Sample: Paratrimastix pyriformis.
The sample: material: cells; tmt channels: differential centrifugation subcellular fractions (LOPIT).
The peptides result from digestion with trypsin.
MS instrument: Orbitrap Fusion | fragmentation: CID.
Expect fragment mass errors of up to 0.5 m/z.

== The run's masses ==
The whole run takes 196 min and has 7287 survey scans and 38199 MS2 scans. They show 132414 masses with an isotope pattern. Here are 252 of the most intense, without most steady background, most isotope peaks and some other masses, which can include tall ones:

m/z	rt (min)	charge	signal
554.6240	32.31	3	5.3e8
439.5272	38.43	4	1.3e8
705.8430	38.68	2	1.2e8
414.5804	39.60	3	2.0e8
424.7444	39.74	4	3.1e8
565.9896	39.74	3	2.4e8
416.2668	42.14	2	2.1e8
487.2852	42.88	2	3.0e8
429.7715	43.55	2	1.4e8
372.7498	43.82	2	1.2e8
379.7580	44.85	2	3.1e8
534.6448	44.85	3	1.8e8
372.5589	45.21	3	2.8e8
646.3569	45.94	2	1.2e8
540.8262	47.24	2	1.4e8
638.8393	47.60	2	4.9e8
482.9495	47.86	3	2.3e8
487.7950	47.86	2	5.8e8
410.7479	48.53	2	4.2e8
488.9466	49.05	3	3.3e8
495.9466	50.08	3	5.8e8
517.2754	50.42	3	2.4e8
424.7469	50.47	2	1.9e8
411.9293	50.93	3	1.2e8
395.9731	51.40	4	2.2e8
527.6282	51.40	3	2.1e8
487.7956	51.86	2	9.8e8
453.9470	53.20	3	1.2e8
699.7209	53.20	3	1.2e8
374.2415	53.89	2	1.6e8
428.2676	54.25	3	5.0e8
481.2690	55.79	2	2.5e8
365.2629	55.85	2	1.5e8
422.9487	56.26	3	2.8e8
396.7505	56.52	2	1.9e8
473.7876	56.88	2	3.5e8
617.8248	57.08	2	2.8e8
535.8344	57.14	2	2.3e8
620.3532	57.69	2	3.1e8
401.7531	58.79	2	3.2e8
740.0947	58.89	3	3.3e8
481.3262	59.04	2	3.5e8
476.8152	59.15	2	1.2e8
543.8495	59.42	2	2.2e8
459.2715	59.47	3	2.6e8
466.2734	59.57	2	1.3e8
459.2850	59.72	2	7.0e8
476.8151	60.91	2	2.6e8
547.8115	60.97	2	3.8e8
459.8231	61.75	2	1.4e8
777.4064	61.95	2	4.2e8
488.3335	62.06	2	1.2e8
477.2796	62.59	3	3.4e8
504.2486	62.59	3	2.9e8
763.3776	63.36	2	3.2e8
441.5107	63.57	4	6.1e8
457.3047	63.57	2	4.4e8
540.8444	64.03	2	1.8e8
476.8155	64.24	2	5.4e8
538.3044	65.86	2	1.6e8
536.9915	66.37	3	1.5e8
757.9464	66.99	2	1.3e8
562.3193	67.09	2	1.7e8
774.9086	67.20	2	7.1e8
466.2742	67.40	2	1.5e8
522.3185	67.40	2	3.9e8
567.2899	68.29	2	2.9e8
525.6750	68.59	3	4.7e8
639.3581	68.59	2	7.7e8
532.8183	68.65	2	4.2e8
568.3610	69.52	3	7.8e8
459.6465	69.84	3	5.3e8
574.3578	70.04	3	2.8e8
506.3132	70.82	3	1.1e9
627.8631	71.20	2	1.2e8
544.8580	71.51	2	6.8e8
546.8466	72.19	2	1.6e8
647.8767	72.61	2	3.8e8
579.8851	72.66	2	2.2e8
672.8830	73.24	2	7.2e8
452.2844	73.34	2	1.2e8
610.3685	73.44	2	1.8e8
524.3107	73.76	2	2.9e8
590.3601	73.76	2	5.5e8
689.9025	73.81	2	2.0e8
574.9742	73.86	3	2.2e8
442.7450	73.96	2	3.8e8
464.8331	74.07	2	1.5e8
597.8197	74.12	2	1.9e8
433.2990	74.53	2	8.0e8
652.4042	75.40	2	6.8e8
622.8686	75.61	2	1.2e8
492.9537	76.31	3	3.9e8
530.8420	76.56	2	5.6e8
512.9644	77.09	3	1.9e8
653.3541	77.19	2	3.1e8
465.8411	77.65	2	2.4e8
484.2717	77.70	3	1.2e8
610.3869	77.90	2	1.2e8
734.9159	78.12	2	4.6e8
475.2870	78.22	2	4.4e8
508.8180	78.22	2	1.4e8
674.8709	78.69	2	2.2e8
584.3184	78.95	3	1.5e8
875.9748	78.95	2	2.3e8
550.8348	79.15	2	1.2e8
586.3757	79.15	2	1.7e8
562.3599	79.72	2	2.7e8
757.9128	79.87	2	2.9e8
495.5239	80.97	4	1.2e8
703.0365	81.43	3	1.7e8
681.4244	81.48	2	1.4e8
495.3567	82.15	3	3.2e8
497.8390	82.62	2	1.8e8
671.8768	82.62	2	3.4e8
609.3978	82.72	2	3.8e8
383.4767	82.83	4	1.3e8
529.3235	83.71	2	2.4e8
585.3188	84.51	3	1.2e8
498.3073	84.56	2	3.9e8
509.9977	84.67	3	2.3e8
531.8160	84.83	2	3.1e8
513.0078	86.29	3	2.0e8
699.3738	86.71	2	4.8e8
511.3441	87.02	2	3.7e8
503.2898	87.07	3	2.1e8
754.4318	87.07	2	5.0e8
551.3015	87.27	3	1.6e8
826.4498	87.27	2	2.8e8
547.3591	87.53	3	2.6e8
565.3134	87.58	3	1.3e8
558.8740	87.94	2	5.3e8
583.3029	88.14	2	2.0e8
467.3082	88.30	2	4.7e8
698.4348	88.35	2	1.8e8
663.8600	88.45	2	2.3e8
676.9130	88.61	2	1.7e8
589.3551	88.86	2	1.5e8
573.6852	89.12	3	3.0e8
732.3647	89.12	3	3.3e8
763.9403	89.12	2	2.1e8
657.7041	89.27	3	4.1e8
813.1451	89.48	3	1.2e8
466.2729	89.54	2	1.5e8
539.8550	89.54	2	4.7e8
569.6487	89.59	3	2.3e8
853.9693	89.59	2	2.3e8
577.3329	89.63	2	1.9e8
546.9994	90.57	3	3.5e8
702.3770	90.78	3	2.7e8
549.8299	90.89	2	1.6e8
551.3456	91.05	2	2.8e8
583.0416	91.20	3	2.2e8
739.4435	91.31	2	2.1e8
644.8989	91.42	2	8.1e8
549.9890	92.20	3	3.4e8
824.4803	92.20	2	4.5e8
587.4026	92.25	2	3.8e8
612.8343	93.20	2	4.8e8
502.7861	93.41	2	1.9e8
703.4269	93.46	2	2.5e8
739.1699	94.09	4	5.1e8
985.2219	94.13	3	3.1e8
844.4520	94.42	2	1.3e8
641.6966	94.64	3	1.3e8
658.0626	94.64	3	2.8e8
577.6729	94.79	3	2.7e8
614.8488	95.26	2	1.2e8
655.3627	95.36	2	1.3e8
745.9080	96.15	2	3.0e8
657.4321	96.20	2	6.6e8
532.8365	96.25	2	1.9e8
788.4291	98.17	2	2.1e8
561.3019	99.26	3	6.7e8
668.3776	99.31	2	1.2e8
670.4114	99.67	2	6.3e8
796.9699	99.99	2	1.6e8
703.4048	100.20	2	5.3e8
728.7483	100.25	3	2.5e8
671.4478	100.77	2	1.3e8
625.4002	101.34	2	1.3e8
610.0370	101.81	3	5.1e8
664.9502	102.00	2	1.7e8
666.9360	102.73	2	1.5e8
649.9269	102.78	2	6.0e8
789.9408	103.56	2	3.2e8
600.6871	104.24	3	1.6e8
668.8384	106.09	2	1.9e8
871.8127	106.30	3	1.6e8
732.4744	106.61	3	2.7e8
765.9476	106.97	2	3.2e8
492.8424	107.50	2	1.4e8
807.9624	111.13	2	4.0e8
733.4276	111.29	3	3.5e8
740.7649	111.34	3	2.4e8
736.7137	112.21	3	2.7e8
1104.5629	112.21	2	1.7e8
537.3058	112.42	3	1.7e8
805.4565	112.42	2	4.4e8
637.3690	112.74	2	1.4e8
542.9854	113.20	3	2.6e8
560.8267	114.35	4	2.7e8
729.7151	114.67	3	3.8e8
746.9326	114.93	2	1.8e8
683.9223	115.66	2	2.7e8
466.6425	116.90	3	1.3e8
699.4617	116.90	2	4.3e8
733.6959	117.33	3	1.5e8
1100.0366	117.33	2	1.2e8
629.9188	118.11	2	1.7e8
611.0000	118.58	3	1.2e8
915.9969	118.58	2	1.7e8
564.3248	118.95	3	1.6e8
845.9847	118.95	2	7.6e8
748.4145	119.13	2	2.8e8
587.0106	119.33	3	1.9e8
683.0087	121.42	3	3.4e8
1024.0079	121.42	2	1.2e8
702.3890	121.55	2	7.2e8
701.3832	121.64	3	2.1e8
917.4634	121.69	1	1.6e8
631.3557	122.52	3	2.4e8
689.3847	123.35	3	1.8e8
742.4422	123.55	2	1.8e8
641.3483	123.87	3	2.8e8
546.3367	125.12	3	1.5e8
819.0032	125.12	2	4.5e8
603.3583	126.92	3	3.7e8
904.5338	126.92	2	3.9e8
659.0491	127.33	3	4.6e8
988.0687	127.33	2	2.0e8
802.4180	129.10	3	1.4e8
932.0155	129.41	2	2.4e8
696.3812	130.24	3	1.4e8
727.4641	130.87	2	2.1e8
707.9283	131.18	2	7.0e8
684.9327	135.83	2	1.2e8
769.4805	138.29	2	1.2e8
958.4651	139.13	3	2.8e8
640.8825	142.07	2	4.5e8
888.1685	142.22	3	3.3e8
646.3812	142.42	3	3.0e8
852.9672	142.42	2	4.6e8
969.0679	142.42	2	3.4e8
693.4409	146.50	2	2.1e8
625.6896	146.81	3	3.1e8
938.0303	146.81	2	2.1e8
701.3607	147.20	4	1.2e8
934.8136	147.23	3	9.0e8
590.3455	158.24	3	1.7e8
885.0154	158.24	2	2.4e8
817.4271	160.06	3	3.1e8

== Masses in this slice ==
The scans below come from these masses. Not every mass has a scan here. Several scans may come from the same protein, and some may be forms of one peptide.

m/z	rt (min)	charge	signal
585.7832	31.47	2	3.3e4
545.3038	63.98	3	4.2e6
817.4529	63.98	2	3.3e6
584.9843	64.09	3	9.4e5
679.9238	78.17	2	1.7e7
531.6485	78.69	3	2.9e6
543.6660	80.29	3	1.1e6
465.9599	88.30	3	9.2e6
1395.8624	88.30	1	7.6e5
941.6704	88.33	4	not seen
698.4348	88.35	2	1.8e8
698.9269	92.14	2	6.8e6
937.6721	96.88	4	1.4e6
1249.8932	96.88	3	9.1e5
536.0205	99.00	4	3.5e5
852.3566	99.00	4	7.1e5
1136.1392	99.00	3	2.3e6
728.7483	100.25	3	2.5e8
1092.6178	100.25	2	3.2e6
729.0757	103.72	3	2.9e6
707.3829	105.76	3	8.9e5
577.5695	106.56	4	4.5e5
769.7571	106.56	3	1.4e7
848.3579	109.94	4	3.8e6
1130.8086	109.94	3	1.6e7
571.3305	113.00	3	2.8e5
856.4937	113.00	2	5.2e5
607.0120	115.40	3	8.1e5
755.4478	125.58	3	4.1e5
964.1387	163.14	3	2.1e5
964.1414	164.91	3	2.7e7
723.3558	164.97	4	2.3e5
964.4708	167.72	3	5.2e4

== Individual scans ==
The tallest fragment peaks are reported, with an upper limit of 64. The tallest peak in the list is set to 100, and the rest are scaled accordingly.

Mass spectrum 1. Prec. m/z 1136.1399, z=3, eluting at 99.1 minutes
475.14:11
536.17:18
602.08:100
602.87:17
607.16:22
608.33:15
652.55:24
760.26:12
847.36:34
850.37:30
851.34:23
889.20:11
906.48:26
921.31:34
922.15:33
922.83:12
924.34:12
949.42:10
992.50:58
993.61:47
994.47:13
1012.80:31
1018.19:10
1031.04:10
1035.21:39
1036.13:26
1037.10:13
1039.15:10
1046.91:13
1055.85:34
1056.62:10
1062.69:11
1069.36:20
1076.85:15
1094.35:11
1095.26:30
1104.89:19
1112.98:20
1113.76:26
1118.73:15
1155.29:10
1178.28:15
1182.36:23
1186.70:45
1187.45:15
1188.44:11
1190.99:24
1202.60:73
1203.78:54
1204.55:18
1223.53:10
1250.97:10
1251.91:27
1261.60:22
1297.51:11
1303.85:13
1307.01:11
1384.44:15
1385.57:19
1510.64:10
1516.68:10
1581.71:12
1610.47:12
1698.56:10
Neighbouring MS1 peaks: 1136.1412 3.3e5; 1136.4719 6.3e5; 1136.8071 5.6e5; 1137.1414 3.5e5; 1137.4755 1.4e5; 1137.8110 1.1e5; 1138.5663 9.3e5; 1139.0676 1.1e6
Best match: (ac)-M(ox)EDDDNQEFDSGSADSSNTTPIAANEAC(cam)K(tmt) 99%
Marked peaks: 536.17 y2; 602.08 y9 2+; 607.16 y3; 652.55 y10 2+; 760.26 b6-H2O or y12 2+; 847.36 y14 2+; 850.37 y5; 889.20 b7-NH3; 921.31 y6; 992.50 y7; 1018.19 b8-NH3; 1035.21 b8; 1036.13 b8 isotope; 1055.85 y19 2+; 1112.98 y20 2+; 1182.36 b9; 1186.70 y21 2+; 1202.60 y9; 1203.78 y9 isotope; 1250.97 y22 2+; 1297.51 b10; 1303.85 y10; 1384.44 b11

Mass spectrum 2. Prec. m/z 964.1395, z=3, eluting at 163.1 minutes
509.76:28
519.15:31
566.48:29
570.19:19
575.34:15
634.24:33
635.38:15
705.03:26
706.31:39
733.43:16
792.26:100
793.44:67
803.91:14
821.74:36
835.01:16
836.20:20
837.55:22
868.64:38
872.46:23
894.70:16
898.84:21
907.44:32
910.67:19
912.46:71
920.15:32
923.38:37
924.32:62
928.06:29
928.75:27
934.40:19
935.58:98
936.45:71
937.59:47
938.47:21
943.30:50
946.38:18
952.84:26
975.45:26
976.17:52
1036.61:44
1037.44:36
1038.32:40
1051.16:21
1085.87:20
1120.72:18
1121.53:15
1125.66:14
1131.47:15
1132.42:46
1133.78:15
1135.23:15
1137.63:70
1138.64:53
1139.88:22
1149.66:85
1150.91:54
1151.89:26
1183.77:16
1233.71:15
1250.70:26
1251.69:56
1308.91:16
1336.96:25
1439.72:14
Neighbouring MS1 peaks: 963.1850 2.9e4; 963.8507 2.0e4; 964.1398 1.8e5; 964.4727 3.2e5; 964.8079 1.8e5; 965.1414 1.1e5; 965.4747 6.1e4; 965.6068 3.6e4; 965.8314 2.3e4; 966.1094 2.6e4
Best match: (tmt)-NDYTLVTIGDDGFLTLMSADNETR 99%
Marked peaks: 519.15 y4; 634.24 y5; 635.38 y5 isotope; 792.26 y7; 868.64 b14-H2O 2+; 923.38 y8; 928.06 y17 2+ or b15 2+; 935.58 b6; 936.45 b6 isotope; 1036.61 y9 or b7; 1135.23 y21 2+; 1137.63 y10; 1138.64 y10 isotope; 1149.66 b8; 1233.71 y11-NH3; 1250.70 y11

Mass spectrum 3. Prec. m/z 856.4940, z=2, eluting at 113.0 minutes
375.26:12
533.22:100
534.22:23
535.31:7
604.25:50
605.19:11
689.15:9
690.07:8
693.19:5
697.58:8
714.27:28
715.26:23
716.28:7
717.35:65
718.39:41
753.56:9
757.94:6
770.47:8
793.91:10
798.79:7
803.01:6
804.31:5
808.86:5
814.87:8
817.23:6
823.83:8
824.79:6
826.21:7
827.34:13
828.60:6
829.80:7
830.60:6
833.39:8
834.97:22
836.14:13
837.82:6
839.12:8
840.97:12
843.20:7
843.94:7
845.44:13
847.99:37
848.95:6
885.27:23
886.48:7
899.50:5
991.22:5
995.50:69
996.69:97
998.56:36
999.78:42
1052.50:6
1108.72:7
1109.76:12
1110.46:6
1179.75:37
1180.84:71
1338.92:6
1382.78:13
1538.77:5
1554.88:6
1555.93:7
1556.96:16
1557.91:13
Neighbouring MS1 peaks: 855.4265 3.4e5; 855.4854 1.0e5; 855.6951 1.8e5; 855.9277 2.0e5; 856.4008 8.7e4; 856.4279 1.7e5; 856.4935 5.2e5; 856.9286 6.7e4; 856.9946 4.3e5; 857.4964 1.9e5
Best match: (tmt)-TSDALPAIPIETVR 99%
Marked peaks: 375.26 y3; 533.22 b3; 534.22 b3 isotope; 604.25 b4; 605.19 b4 isotope; 689.15 a5; 714.27 y6; 717.35 b5; 827.34 y7; 885.27 b7; 995.50 y9; 998.56 b8; 1108.72 y10; 1179.75 y11

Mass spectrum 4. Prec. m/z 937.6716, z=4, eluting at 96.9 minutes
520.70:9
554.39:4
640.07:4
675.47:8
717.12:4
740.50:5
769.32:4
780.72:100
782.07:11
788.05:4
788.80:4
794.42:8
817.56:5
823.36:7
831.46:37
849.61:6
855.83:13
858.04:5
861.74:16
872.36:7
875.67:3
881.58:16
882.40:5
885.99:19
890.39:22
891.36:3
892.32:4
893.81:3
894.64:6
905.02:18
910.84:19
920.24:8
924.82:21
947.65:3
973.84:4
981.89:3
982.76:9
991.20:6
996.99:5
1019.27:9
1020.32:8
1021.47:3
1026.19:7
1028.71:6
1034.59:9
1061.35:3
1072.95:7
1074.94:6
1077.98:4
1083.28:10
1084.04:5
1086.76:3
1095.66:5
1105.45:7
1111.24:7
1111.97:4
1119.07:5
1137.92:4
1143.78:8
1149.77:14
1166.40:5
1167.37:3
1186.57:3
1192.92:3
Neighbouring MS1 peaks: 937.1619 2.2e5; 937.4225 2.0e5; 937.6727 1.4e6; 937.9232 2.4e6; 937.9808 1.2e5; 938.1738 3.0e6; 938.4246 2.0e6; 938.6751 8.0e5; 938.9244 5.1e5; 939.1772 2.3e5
Best match: (ac)-MEDDDNQEFDSGSADSSNTTPIAANEAC(cam)K(tmt)K(tmt) 99%
Marked peaks: 780.72 y10 2+; 794.42 y19 3+; 831.46 y11 2+; 861.74 y21 3+; 881.58 y12 2+; 890.39 b7; 891.36 b7 isotope; 910.84 y22 3+; 1019.27 b8; 1083.28 y16 2+; 1166.40 b9; 1167.37 b9 isotope

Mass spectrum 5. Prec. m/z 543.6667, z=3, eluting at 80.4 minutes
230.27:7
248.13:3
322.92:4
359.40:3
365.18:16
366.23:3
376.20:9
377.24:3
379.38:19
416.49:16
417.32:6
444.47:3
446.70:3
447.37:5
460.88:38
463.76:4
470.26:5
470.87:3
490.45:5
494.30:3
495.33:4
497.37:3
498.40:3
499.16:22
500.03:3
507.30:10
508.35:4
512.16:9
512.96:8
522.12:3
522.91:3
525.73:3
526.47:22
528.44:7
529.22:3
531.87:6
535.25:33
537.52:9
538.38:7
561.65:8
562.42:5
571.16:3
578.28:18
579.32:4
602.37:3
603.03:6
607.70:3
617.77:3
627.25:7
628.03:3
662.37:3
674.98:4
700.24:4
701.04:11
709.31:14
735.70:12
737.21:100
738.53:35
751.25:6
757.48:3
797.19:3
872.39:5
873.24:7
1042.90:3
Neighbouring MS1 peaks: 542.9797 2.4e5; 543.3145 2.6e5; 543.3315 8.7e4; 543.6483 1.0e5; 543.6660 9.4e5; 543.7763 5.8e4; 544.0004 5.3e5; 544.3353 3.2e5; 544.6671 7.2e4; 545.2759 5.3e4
Best match: (tmt)-K(tmt)GLYMAMK(tmt) 99%
Marked peaks: 376.20 y1; 377.24 y1 isotope; 379.38 b3 2+; 460.88 b4 2+; 507.30 y2; 508.35 y2 isotope; 526.47 b5 2+; 537.52 parent-H2O 3+; 561.65 b6 2+; 578.28 y3; 579.32 y3 isotope; 709.31 y4; 757.48 b3; 872.39 y5

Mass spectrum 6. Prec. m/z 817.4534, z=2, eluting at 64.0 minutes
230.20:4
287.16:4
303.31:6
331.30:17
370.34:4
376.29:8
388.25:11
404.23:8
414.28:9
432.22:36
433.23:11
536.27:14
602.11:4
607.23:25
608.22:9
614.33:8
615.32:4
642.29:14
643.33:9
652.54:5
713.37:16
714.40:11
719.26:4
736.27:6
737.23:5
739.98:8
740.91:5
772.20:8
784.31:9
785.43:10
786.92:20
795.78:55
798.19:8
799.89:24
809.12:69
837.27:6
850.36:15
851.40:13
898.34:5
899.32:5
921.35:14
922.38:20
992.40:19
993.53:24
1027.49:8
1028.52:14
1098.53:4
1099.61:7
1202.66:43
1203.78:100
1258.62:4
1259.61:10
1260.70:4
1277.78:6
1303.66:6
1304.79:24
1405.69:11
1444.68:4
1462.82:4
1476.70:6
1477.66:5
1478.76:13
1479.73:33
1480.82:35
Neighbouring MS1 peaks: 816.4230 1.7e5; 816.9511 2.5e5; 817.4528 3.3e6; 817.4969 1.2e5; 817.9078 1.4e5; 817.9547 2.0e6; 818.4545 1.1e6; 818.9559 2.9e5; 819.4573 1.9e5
Relative to scan 1, the neutral mass is about 1772.51 Da lighter. The peaks in common include scan 1's y2, y3, y5, y6, y7, y9, y10 and y10 2+.
Best match: (tmt)-TTPIAANEAC(cam)K(tmt) 99%
Marked peaks: 303.31 a1; 331.30 b1; 376.29 y1; 404.23 a2; 414.28 b2-H2O; 432.22 b2; 433.23 b2 isotope; 536.27 y2; 607.23 y3; 608.22 y3 isotope; 614.33 a4; 642.29 b4; 652.54 y10 2+; 713.37 b5; 719.26 y4-NH3; 736.27 y4; 784.31 b6; 850.36 y5; 898.34 b7; 921.35 y6; 992.40 y7; 1027.49 b8; 1098.53 b9; 1202.66 y9; 1258.62 b10; 1303.66 y10

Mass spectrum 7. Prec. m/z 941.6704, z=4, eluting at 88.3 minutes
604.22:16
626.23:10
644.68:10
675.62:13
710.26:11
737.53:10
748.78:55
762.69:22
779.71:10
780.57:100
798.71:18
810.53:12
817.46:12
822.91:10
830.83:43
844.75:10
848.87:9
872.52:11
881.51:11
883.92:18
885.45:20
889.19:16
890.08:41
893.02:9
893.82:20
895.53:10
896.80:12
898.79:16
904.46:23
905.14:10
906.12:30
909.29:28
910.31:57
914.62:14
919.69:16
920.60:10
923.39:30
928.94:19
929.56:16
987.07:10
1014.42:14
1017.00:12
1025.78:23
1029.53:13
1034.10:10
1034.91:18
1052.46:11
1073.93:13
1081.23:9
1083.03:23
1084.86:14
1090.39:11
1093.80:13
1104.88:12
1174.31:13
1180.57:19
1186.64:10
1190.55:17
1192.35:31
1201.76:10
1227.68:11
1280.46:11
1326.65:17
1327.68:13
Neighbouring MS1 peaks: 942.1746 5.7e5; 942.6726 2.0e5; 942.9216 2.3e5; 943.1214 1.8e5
Relative to scan 4, the neutral mass is about 16.00 Da heavier. Recurring here: that scan's y10 2+ and y16 2+. Moved by the same mass: that scan's b7 to 906.12.
Best match: (ac)-M(ox)EDDDNQEFDSGSADSSNTTPIAANEAC(cam)K(tmt)K(tmt) 99%
Marked peaks: 780.57 y10 2+; 830.83 y11 2+; 906.12 b7; 910.31 y22 3+; 1052.46 b19 2+; 1083.03 y16 2+; 1190.55 y19 2+ or y6-NH3; 1192.35 y29 3+

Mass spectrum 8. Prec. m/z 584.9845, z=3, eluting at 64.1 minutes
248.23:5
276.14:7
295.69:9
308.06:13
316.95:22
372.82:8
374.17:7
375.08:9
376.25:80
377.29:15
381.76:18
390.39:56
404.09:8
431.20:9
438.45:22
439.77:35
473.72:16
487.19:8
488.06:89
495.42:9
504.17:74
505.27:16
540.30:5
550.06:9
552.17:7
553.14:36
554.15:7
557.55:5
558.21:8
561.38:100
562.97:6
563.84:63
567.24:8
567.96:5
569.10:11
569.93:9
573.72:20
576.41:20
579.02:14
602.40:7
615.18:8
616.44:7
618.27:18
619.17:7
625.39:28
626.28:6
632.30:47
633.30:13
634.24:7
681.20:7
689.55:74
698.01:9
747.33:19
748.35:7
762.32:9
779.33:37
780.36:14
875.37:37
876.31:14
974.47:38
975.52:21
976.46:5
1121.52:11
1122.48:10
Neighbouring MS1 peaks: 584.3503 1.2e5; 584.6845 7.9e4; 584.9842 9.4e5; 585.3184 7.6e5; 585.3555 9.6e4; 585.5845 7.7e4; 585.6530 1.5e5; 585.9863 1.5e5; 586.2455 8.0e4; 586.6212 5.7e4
Best match: (tmt)-AM(ox)GIEQVM(ox)QQK(tmt) 99%
Marked peaks: 374.17 b5 2+; 376.25 y1; 377.29 y1 isotope; 390.39 y4 2+; 438.45 b6 2+; 439.77 y5 2+; 488.06 b7 2+; 504.17 y2; 552.17 b8-H2O 2+; 561.38 b8 2+; 579.02 parent-H2O 3+; 618.27 b4; 619.17 b4 isotope; 625.39 b9 2+; 632.30 y3; 633.30 y3 isotope; 689.55 b10 2+; 747.33 b5; 748.35 b5 isotope; 762.32 y4-NH3; 779.33 y4; 780.36 y4 isotope; 875.37 b6; 876.31 b6 isotope; 974.47 b7; 975.52 b7 isotope; 1121.52 b8

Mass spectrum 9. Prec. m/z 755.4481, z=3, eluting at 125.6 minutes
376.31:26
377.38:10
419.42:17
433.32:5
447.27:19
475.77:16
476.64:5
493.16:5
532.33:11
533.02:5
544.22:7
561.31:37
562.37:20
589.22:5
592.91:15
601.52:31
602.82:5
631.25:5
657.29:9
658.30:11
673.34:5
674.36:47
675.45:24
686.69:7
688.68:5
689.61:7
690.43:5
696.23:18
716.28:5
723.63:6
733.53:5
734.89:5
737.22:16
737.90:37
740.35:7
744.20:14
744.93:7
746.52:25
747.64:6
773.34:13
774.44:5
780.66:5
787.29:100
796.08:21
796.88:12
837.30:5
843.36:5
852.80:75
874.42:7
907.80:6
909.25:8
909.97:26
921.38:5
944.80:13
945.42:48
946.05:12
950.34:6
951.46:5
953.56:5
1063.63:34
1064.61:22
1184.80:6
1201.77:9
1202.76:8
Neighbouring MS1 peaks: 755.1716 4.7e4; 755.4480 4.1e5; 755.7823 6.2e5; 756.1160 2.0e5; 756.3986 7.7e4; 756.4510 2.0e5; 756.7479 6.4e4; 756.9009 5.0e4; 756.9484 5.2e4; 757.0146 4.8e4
Best match: (tmt)-HELIDILPTETVLNAK(tmt) 99%
Marked peaks: 376.31 y1; 419.42 b5 2+; 447.27 y2; 475.77 b6 2+; 532.33 b7 2+; 561.31 y3; 601.52 y9 2+; 631.25 b9 2+; 658.30 y10 2+; 674.36 y4; 675.45 y4 isotope; 696.23 b10 2+; 737.90 b11-H2O 2+ or b11-NH3 2+; 746.52 b11 2+; 773.34 y5; 774.44 y5 isotope; 796.08 b12 2+; 837.30 b5; 852.80 b13 2+; 909.97 b14 2+; 945.42 b15 2+; 1063.63 b7; 1064.61 b7 isotope; 1201.77 y9; 1202.76 y9 isotope

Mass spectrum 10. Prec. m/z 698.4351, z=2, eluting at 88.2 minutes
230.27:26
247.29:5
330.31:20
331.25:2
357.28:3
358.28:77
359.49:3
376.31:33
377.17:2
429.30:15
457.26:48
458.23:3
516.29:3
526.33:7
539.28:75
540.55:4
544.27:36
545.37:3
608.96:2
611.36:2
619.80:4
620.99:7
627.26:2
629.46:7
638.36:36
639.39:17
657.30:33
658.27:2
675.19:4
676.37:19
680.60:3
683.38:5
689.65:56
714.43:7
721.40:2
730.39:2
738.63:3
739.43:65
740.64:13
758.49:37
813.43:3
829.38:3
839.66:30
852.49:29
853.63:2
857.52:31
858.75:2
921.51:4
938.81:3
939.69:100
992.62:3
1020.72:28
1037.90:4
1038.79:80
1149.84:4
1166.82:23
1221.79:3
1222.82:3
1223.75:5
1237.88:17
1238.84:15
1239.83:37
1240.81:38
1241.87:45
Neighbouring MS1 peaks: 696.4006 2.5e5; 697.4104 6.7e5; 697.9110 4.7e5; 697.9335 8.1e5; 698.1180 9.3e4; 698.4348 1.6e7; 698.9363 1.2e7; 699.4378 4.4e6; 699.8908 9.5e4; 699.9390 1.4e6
Best match: (tmt)-QVSLTVYK(tmt) 99%
Marked peaks: 330.31 a1; 358.28 b1 or y1-H2O; 376.31 y1; 377.17 y1 isotope; 429.30 a2; 457.26 b2; 458.23 b2 isotope; 516.29 a3; 526.33 b3-H2O; 539.28 y2; 544.27 b3; 545.37 b3 isotope; 629.46 a4; 638.36 y3; 657.30 b4; 658.27 b4 isotope; 689.65 parent-H2O 2+; 721.40 y4-H2O; 739.43 y4; 758.49 b5; 852.49 y5; 853.63 y5 isotope; 857.52 b6; 921.51 y6-H2O; 939.69 y6; 992.62 a7; 1020.72 b7; 1038.79 y7

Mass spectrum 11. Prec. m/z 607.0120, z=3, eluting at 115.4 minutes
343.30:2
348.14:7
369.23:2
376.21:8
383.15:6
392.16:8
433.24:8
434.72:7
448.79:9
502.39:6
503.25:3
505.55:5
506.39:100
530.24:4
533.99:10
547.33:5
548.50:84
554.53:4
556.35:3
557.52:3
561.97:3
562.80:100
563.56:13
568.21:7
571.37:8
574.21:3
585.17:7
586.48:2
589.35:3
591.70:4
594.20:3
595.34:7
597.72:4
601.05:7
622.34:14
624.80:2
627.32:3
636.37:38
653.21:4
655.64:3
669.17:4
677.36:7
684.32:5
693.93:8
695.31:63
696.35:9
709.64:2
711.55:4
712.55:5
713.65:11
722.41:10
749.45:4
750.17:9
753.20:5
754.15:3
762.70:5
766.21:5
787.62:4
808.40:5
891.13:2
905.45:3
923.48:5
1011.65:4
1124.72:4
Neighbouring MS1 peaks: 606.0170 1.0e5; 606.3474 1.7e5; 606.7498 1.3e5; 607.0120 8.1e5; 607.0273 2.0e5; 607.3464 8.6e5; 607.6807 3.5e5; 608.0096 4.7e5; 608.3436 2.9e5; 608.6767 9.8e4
Best match: (tmt)-MHITAIDIFN(deam)GK(tmt) 98%
Marked peaks: 376.21 y1; 433.24 y2; 448.79 b6 2+; 506.39 b7 2+; 548.50 y3; 562.80 b8 2+; 636.37 b9 2+; 693.93 b10 2+; 695.31 y4; 696.35 y4 isotope; 722.41 b11 2+; 808.40 y5; 923.48 y6; 1011.65 b7; 1124.72 b8

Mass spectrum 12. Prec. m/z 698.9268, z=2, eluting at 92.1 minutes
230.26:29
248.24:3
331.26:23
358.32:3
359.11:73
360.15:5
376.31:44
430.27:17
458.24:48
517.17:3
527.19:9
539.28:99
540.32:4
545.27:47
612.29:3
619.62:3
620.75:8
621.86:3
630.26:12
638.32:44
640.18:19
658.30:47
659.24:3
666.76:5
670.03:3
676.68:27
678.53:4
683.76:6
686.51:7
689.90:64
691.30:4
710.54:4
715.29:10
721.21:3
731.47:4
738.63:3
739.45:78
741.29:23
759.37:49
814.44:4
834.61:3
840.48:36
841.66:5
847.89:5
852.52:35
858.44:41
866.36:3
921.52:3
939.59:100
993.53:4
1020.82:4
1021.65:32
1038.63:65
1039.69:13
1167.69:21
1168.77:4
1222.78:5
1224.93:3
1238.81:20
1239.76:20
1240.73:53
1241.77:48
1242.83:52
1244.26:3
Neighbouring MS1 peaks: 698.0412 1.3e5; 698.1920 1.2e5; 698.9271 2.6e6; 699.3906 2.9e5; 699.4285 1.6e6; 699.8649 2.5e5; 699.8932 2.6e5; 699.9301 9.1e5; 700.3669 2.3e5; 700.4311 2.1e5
Relative to scan 10, the neutral mass is about 0.98 Da heavier. Shared peaks include scan 10's y1, y2, y3, y4, y5, y6 and y7.
Best match: (tmt)-Q(deam)VSLTVYK(tmt) 99%
Marked peaks: 331.26 a1; 359.11 b1; 360.15 b1 isotope; 376.31 y1; 430.27 a2; 458.24 b2; 527.19 b3-H2O; 539.28 y2; 540.32 y2 isotope; 545.27 b3; 638.32 y3; 658.30 b4; 659.24 b4 isotope; 689.90 parent-H2O 2+; 731.47 a5; 739.45 y4; 741.29 b5-H2O; 759.37 b5; 834.61 y5-H2O; 840.48 b6-H2O; 841.66 b6-H2O isotope; 852.52 y5; 858.44 b6; 921.52 y6-H2O; 939.59 y6; 993.53 a7; 1021.65 b7; 1038.63 y7; 1039.69 y7 isotope

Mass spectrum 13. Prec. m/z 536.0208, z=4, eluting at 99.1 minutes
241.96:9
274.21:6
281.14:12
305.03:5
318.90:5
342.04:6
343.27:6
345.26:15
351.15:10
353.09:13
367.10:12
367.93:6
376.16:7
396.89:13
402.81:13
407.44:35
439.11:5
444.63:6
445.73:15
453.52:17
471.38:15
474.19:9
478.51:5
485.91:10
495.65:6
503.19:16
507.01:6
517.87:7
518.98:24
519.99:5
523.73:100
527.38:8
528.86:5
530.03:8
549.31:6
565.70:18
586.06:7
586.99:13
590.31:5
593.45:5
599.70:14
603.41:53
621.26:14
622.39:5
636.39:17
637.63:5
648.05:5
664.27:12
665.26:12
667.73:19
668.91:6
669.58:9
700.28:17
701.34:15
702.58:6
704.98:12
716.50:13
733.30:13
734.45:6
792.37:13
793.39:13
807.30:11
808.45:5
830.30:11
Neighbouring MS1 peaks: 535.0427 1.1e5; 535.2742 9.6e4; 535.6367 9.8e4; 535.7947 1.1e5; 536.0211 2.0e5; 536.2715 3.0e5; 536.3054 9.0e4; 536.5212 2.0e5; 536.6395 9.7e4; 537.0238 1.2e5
Best match: (tmt)-IMFWYDDHAPPGHIGR 99%
Marked peaks: 345.26 y3; 353.09 y10 3+; 402.81 y8 2+; 445.73 y12 3+; 471.38 y9 2+; 474.19 b2; 528.86 y10 2+; 603.41 b3-H2O; 621.26 b3; 622.39 b3 isotope; 636.39 y6; 667.73 y12 2+; 669.58 b8 2+; 704.98 b9 2+; 733.30 y7; 734.45 y7 isotope; 807.30 b4; 808.45 b4 isotope; 830.30 b12 2+

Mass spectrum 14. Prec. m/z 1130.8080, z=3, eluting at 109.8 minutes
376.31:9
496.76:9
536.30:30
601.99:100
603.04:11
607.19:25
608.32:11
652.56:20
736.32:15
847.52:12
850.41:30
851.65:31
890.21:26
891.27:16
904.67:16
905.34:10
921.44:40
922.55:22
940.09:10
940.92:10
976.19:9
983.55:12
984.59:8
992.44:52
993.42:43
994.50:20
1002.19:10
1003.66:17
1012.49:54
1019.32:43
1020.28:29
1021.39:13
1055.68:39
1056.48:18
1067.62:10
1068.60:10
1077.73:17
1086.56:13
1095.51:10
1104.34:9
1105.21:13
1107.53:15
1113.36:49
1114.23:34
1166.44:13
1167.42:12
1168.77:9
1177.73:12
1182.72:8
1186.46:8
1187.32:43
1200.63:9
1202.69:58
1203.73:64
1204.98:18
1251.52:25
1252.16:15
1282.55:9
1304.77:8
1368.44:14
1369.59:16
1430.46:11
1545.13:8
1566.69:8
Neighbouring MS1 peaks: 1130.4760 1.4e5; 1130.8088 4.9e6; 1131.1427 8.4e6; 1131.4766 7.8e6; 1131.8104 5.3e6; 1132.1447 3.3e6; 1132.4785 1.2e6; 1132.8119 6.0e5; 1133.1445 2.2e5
Against scan 1, the neutral mass is about 16.00 Da lighter. Shared peaks include scan 1's y6, y7, y9, y9 2+, y10 2+, y19 2+, y20 2+ and y21 2+. Shifted by that mass: scan 1's b8 to 1019.32, b9 to 1166.44, b11 to 1368.44.
Best match: (ac)-MEDDDNQEFDSGSADSSNTTPIAANEAC(cam)K(tmt) 99%
Marked peaks: 376.31 y1; 496.76 y7 2+; 536.30 y2; 601.99 y9 2+; 607.19 y3; 608.32 y3 isotope; 652.56 y10 2+; 736.32 y4; 850.41 y5; 890.21 b7; 891.27 b7 isotope; 904.67 y15 2+; 921.44 y6; 922.55 y6 isotope; 940.09 y16 2+; 983.55 y17 2+; 992.44 y7; 1019.32 b8; 1020.28 b8 isotope; 1055.68 y19 2+; 1113.36 y20 2+; 1166.44 b9; 1167.42 b9 isotope; 1186.46 y21 2+; 1202.69 y9; 1251.52 y22 2+; 1368.44 b11; 1545.13 y27 2+

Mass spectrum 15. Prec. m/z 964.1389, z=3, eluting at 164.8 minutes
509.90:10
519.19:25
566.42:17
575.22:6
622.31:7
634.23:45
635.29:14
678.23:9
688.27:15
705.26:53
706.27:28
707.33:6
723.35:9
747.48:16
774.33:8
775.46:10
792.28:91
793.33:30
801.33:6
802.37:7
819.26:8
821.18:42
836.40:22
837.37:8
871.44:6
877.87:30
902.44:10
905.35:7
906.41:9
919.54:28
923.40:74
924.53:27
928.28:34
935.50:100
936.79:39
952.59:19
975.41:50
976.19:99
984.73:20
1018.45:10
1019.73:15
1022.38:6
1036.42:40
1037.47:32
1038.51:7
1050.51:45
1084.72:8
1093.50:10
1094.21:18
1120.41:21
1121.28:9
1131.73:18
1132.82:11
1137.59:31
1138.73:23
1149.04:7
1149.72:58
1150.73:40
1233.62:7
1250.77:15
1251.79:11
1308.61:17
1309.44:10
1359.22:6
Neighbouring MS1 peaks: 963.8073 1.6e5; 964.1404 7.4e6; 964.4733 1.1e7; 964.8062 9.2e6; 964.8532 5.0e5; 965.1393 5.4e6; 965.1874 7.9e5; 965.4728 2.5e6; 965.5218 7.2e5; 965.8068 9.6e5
Same precursor as scan 2, but 2 min later. Recurring here: scan 2's b6, b8, y4, y5, y7, y8 and y10.
Best match: (tmt)-NDYTLVTIGDDGFLTLMSADNETR 99%
Marked peaks: 519.19 y4; 622.31 b3; 634.23 y5; 635.29 y5 isotope; 688.27 y6-NH3; 705.26 y6; 723.35 b4; 747.48 b12 2+; 774.33 y7-H2O; 792.28 y7; 793.33 y7 isotope; 821.18 b13 2+; 836.40 b5; 837.37 b5 isotope; 871.44 y16 2+; 877.87 b14 2+; 905.35 y8-H2O; 923.40 y8; 924.53 y8 isotope; 928.28 y17 2+ or b15 2+; 935.50 b6; 975.41 b16-H2O 2+; 984.73 b16 2+; 1018.45 b7-H2O or y9-H2O; 1036.42 y9; 1037.47 y9 isotope; 1050.51 b17 2+; 1084.72 y20 2+ or b18-H2O 2+; 1093.50 b18 2+; 1120.41 y10-NH3; 1121.28 y10-NH3 isotope; 1137.59 y10; 1138.73 y10 isotope; 1149.72 b8; 1150.73 b8 isotope; 1233.62 y11-NH3; 1308.61 b22 2+

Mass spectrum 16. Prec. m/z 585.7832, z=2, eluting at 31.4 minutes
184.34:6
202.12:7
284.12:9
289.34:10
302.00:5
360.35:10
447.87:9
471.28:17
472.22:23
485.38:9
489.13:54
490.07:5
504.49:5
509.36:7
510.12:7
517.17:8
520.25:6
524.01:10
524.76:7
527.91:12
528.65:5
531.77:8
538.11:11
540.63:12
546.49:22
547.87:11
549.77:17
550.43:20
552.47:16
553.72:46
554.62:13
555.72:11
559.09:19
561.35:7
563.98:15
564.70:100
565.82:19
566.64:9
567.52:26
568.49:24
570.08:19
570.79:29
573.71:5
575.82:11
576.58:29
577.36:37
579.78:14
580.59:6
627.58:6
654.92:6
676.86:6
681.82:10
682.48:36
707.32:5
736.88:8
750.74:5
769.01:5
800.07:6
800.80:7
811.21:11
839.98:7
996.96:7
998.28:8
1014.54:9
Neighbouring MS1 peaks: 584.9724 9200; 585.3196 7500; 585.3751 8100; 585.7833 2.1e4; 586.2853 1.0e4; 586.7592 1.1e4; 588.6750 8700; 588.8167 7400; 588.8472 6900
Best match: (tmt)-SSYDEANR 95%
Marked peaks: 289.34 y2 or a1; 360.35 y3; 471.28 y4-H2O; 489.13 y4; 490.07 y4 isotope; 567.52 b3; 682.48 b4

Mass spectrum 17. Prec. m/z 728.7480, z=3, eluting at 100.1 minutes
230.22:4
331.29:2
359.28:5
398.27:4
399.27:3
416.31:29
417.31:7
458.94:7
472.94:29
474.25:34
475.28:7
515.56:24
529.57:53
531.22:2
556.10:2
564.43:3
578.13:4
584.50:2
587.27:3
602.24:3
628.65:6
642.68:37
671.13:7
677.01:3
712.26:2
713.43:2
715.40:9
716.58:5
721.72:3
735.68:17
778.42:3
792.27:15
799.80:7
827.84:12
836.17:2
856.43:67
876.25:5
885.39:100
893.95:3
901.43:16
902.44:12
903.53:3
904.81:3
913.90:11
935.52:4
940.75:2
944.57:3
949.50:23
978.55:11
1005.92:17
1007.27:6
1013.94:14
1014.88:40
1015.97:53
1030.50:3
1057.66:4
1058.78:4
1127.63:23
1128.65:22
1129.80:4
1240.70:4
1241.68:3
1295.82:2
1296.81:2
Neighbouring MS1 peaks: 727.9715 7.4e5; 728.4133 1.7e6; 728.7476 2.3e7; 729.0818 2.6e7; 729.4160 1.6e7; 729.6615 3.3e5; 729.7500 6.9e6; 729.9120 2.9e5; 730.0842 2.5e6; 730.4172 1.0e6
Best match: (tmt)-EDLK(tmt)LPEGELADQIR 99%
Marked peaks: 331.29 a1; 359.28 b1; 398.27 y3-H2O; 416.31 y3; 417.31 y3 isotope; 472.94 b4 2+; 474.25 b2; 475.28 b2 isotope; 515.56 y9 2+; 529.57 b5 2+; 531.22 y4; 564.43 y10 2+; 587.27 b3; 602.24 y5; 642.68 b7 2+; 671.13 b8 2+; 715.40 y6; 716.58 y6 isotope; 735.68 b9 2+; 792.27 b10 2+; 827.84 b11 2+; 856.43 y13 2+; 885.39 b12 2+; 901.43 y8; 913.90 y14 2+; 944.57 b4; 949.50 b13 2+; 1005.92 b14 2+; 1030.50 y9; 1057.66 b5; 1127.63 y10; 1240.70 y11; 1241.68 y11 isotope

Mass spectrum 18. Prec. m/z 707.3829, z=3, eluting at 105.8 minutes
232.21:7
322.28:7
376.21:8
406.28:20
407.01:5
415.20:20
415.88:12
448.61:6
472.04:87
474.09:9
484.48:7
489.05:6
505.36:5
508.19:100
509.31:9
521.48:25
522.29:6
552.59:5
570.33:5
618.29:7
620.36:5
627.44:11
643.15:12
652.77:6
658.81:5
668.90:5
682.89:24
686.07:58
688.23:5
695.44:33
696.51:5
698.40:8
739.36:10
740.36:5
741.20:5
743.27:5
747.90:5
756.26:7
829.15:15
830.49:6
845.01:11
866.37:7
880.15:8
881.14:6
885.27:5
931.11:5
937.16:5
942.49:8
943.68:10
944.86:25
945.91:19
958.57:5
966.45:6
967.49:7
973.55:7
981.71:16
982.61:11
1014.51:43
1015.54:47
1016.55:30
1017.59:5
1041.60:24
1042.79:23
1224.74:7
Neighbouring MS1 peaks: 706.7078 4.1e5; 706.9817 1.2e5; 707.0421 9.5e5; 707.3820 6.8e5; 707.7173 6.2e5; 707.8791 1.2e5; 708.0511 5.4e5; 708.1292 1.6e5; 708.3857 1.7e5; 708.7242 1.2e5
Best match: (tmt)-SFYIRPLEELPNAEGR 99%
Marked peaks: 232.21 y2; 322.28 y6 2+; 415.20 y4-NH3; 508.19 y9 2+; 618.29 b8 2+; 627.44 b3; 643.15 y6; 682.89 b9 2+; 739.36 b10 2+ or y7-NH3; 829.15 y14 2+; 845.01 b12 2+; 944.86 b14 2+; 973.55 b15 2+; 1014.51 y9; 1224.74 y11

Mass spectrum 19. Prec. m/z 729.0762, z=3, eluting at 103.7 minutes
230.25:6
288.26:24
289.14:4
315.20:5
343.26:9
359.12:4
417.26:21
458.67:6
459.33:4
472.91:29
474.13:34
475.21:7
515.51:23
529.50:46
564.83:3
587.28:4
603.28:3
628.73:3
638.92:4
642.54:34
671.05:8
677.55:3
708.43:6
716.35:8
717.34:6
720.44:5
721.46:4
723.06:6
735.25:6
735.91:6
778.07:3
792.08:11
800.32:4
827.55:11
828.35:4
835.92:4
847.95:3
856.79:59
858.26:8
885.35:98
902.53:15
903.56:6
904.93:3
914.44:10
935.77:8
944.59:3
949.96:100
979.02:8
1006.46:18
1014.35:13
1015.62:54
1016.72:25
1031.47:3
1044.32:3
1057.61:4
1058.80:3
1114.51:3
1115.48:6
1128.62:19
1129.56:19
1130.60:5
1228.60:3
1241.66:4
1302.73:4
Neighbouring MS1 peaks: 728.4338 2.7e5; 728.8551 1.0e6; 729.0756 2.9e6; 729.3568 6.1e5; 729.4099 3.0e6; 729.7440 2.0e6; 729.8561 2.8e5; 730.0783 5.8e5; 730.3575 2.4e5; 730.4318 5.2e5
Relative to scan 17, the neutral mass is about 0.98 Da heavier. The peaks in common include that scan's b7 2+, b8 2+, b10 2+, b11 2+, b12 2+, b13 2+, y10 2+ and y13 2+.
Best match: (tmt)-EDLK(tmt)LPEGELADQ(deam)IR 98%
Marked peaks: 288.26 y2; 417.26 y3; 472.91 b4 2+; 474.13 b2; 475.21 b2 isotope; 529.50 b5 2+; 564.83 y10 2+; 587.28 b3; 603.28 y5; 642.54 b7 2+; 671.05 b8 2+; 716.35 y6; 792.08 b10 2+; 827.55 b11 2+; 856.79 y13 2+; 885.35 b12 2+; 902.53 y8; 903.56 y8 isotope; 914.44 y14 2+; 944.59 b4; 949.96 b13 2+; 1006.46 b14 2+; 1031.47 y9; 1057.61 b5; 1058.80 b5 isotope; 1128.62 y10; 1241.66 y11

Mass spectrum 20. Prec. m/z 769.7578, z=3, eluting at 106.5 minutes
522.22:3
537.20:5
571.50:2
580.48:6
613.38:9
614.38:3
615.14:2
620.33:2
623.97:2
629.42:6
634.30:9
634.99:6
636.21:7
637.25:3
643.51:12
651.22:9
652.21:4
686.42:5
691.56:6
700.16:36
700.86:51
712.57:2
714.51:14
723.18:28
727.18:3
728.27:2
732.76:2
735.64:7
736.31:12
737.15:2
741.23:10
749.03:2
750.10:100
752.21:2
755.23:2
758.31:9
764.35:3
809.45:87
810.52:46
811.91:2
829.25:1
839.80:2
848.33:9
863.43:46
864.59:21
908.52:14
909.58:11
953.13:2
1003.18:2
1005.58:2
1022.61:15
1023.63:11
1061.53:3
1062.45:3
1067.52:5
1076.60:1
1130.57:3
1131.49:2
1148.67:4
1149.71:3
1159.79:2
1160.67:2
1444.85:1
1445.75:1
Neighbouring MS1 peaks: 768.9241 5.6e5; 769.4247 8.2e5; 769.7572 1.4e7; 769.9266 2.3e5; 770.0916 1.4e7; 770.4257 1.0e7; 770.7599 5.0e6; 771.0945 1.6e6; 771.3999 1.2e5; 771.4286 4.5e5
Best match: (tmt)-YEELVPTSHNVPVPIVER 99%
Marked peaks: 522.22 b2; 580.48 y10 2+; 613.38 y5; 614.38 y5 isotope; 623.97 y11 2+; 634.30 b9-H2O 2+ or b3-NH3; 643.51 b9 2+; 651.22 b3; 652.21 b3 isotope; 700.16 b10 2+; 723.18 y13 2+; 736.31 a4; 741.23 b11-H2O 2+ or b11-NH3 2+; 750.10 b11 2+; 764.35 b4; 809.45 y7; 810.52 y7 isotope; 848.33 b13 2+; 863.43 b5; 864.59 b5 isotope; 908.52 y8; 1005.58 y9-NH3; 1022.61 y9; 1023.63 y9 isotope; 1061.53 b7; 1067.52 b17 2+; 1130.57 b8-H2O; 1131.49 b8-H2O isotope; 1148.67 b8; 1149.71 b8 isotope; 1444.85 y13; 1445.75 y13 isotope

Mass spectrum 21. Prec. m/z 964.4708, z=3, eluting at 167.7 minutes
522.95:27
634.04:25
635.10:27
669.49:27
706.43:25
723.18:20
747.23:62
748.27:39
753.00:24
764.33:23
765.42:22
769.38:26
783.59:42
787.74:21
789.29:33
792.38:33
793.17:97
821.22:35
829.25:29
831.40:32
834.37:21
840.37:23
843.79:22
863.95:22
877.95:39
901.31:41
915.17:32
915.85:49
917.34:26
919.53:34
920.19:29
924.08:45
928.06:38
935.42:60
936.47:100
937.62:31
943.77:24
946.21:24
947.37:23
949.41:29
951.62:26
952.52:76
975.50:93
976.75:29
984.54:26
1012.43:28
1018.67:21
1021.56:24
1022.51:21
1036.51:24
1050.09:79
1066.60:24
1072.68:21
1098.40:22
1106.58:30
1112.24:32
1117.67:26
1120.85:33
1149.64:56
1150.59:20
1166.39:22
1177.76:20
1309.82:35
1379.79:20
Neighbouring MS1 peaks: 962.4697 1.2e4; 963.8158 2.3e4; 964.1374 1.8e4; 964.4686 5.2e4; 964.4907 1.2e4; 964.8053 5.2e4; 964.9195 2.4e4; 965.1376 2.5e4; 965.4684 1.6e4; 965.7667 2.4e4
Best match: (tmt)-NDYTLVTIGDDGFLTLMSADNETR at M+1 50%; (tmt)-NDYTLVTIGDDGFLTLMSADN(deam)ETR 30%; anything else 20%
Marked peaks for the first candidate: 634.04 y5; 706.43 b4-NH3; 723.18 b4; 747.23 b12 2+; 792.38 y7; 821.22 b13 2+; 928.06 y17 2+ or b15 2+; 935.42 b6; 975.50 b16-H2O 2+; 984.54 b16 2+; 1036.51 y9 or b7; 1050.09 b17 2+; 1149.64 b8; 1150.59 b8 isotope; 1177.76 b20-H2O 2+

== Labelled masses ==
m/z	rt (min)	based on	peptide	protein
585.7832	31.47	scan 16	(tmt)-SSYDEANR	Eukaryotic translation initiation factor 5A (A0ABQ8UHU4)
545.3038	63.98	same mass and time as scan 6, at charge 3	(tmt)-TTPIAANEAC(cam)K(tmt)	Eukaryotic translation initiation factor 5A (A0ABQ8UHU4)
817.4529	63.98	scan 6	(tmt)-TTPIAANEAC(cam)K(tmt)	Eukaryotic translation initiation factor 5A (A0ABQ8UHU4)
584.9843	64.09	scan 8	(tmt)-AM(ox)GIEQVM(ox)QQK(tmt)	Eukaryotic translation initiation factor 5A (A0ABQ8UHU4)
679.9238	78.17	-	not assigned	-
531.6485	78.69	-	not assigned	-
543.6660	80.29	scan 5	(tmt)-K(tmt)GLYMAMK(tmt)	Eukaryotic translation initiation factor 5A (A0ABQ8UHU4)
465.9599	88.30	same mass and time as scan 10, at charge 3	(tmt)-QVSLTVYK(tmt)	Eukaryotic translation initiation factor 5A (A0ABQ8UHU4)
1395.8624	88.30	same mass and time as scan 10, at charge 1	(tmt)-QVSLTVYK(tmt)	Eukaryotic translation initiation factor 5A (A0ABQ8UHU4)
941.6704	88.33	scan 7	(ac)-M(ox)EDDDNQEFDSGSADSSNTTPIAANEAC(cam)K(tmt)K(tmt)	Eukaryotic translation initiation factor 5A (A0ABQ8UHU4)
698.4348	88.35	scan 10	(tmt)-QVSLTVYK(tmt)	Eukaryotic translation initiation factor 5A (A0ABQ8UHU4)
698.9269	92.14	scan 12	(tmt)-Q(deam)VSLTVYK(tmt)	Eukaryotic translation initiation factor 5A (A0ABQ8UHU4)
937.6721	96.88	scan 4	(ac)-MEDDDNQEFDSGSADSSNTTPIAANEAC(cam)K(tmt)K(tmt)	Eukaryotic translation initiation factor 5A (A0ABQ8UHU4)
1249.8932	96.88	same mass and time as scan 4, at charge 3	(ac)-MEDDDNQEFDSGSADSSNTTPIAANEAC(cam)K(tmt)K(tmt)	Eukaryotic translation initiation factor 5A (A0ABQ8UHU4)
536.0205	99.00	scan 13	(tmt)-IMFWYDDHAPPGHIGR	Ubiquitin-like domain-containing protein (A0ABQ8UDH6)
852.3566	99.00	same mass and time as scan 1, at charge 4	(ac)-M(ox)EDDDNQEFDSGSADSSNTTPIAANEAC(cam)K(tmt)	Eukaryotic translation initiation factor 5A (A0ABQ8UHU4)
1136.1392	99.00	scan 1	(ac)-M(ox)EDDDNQEFDSGSADSSNTTPIAANEAC(cam)K(tmt)	Eukaryotic translation initiation factor 5A (A0ABQ8UHU4)
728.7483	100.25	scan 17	(tmt)-EDLK(tmt)LPEGELADQIR	Eukaryotic translation initiation factor 5A (A0ABQ8UHU4)
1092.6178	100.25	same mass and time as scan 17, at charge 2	(tmt)-EDLK(tmt)LPEGELADQIR	Eukaryotic translation initiation factor 5A (A0ABQ8UHU4)
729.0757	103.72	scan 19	(tmt)-EDLK(tmt)LPEGELADQ(deam)IR	Eukaryotic translation initiation factor 5A (A0ABQ8UHU4)
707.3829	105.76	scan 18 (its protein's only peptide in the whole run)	(tmt)-SFYIRPLEELPNAEGR	small monomeric GTPase (A0ABQ8UXY5) (rests on one peptide)
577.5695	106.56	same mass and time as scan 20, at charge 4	(tmt)-YEELVPTSHNVPVPIVER	Eukaryotic translation initiation factor 5A (A0ABQ8UHU4)
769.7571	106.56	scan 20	(tmt)-YEELVPTSHNVPVPIVER	Eukaryotic translation initiation factor 5A (A0ABQ8UHU4)
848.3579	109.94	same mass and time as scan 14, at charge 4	(ac)-MEDDDNQEFDSGSADSSNTTPIAANEAC(cam)K(tmt)	Eukaryotic translation initiation factor 5A (A0ABQ8UHU4)
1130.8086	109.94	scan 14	(ac)-MEDDDNQEFDSGSADSSNTTPIAANEAC(cam)K(tmt)	Eukaryotic translation initiation factor 5A (A0ABQ8UHU4)
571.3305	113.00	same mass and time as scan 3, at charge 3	(tmt)-TSDALPAIPIETVR	Ubiquitin-like domain-containing protein (A0ABQ8UDH6)
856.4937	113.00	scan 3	(tmt)-TSDALPAIPIETVR	Ubiquitin-like domain-containing protein (A0ABQ8UDH6)
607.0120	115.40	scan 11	(tmt)-MHITAIDIFN(deam)GK(tmt)	Eukaryotic translation initiation factor 5A (A0ABQ8UHU4)
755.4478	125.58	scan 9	(tmt)-HELIDILPTETVLNAK(tmt)	Ubiquitin-like domain-containing protein (A0ABQ8UDH6)
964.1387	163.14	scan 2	(tmt)-NDYTLVTIGDDGFLTLMSADNETR	Eukaryotic translation initiation factor 5A (A0ABQ8UHU4)
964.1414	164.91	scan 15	(tmt)-NDYTLVTIGDDGFLTLMSADNETR	Eukaryotic translation initiation factor 5A (A0ABQ8UHU4)
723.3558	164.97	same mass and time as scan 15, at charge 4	(tmt)-NDYTLVTIGDDGFLTLMSADNETR	Eukaryotic translation initiation factor 5A (A0ABQ8UHU4)
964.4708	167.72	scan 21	(tmt)-NDYTLVTIGDDGFLTLMSADNETR at M+1 (uncertain)	Eukaryotic translation initiation factor 5A (A0ABQ8UHU4), if the peptide is right

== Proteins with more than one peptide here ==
- Scans 1, 2, 4, 5, 6, 7, 8, 10, 11, 12, 14, 15, 16, 17, 19 and 20: 11 peptides of Eukaryotic translation initiation factor 5A (PAPYR_5314, A0ABQ8UHU4). These scans cover residues 1-37, 59-70, 72-136 and 140-158 of its 161 residues. Scan 21 may belong here too.
- Scans 3, 9 and 13: 3 peptides of Ubiquitin-like domain-containing protein (PAPYR_7234, A0ABQ8UDH6). These scans cover residues 5-36 and 175-188 of its 205 residues.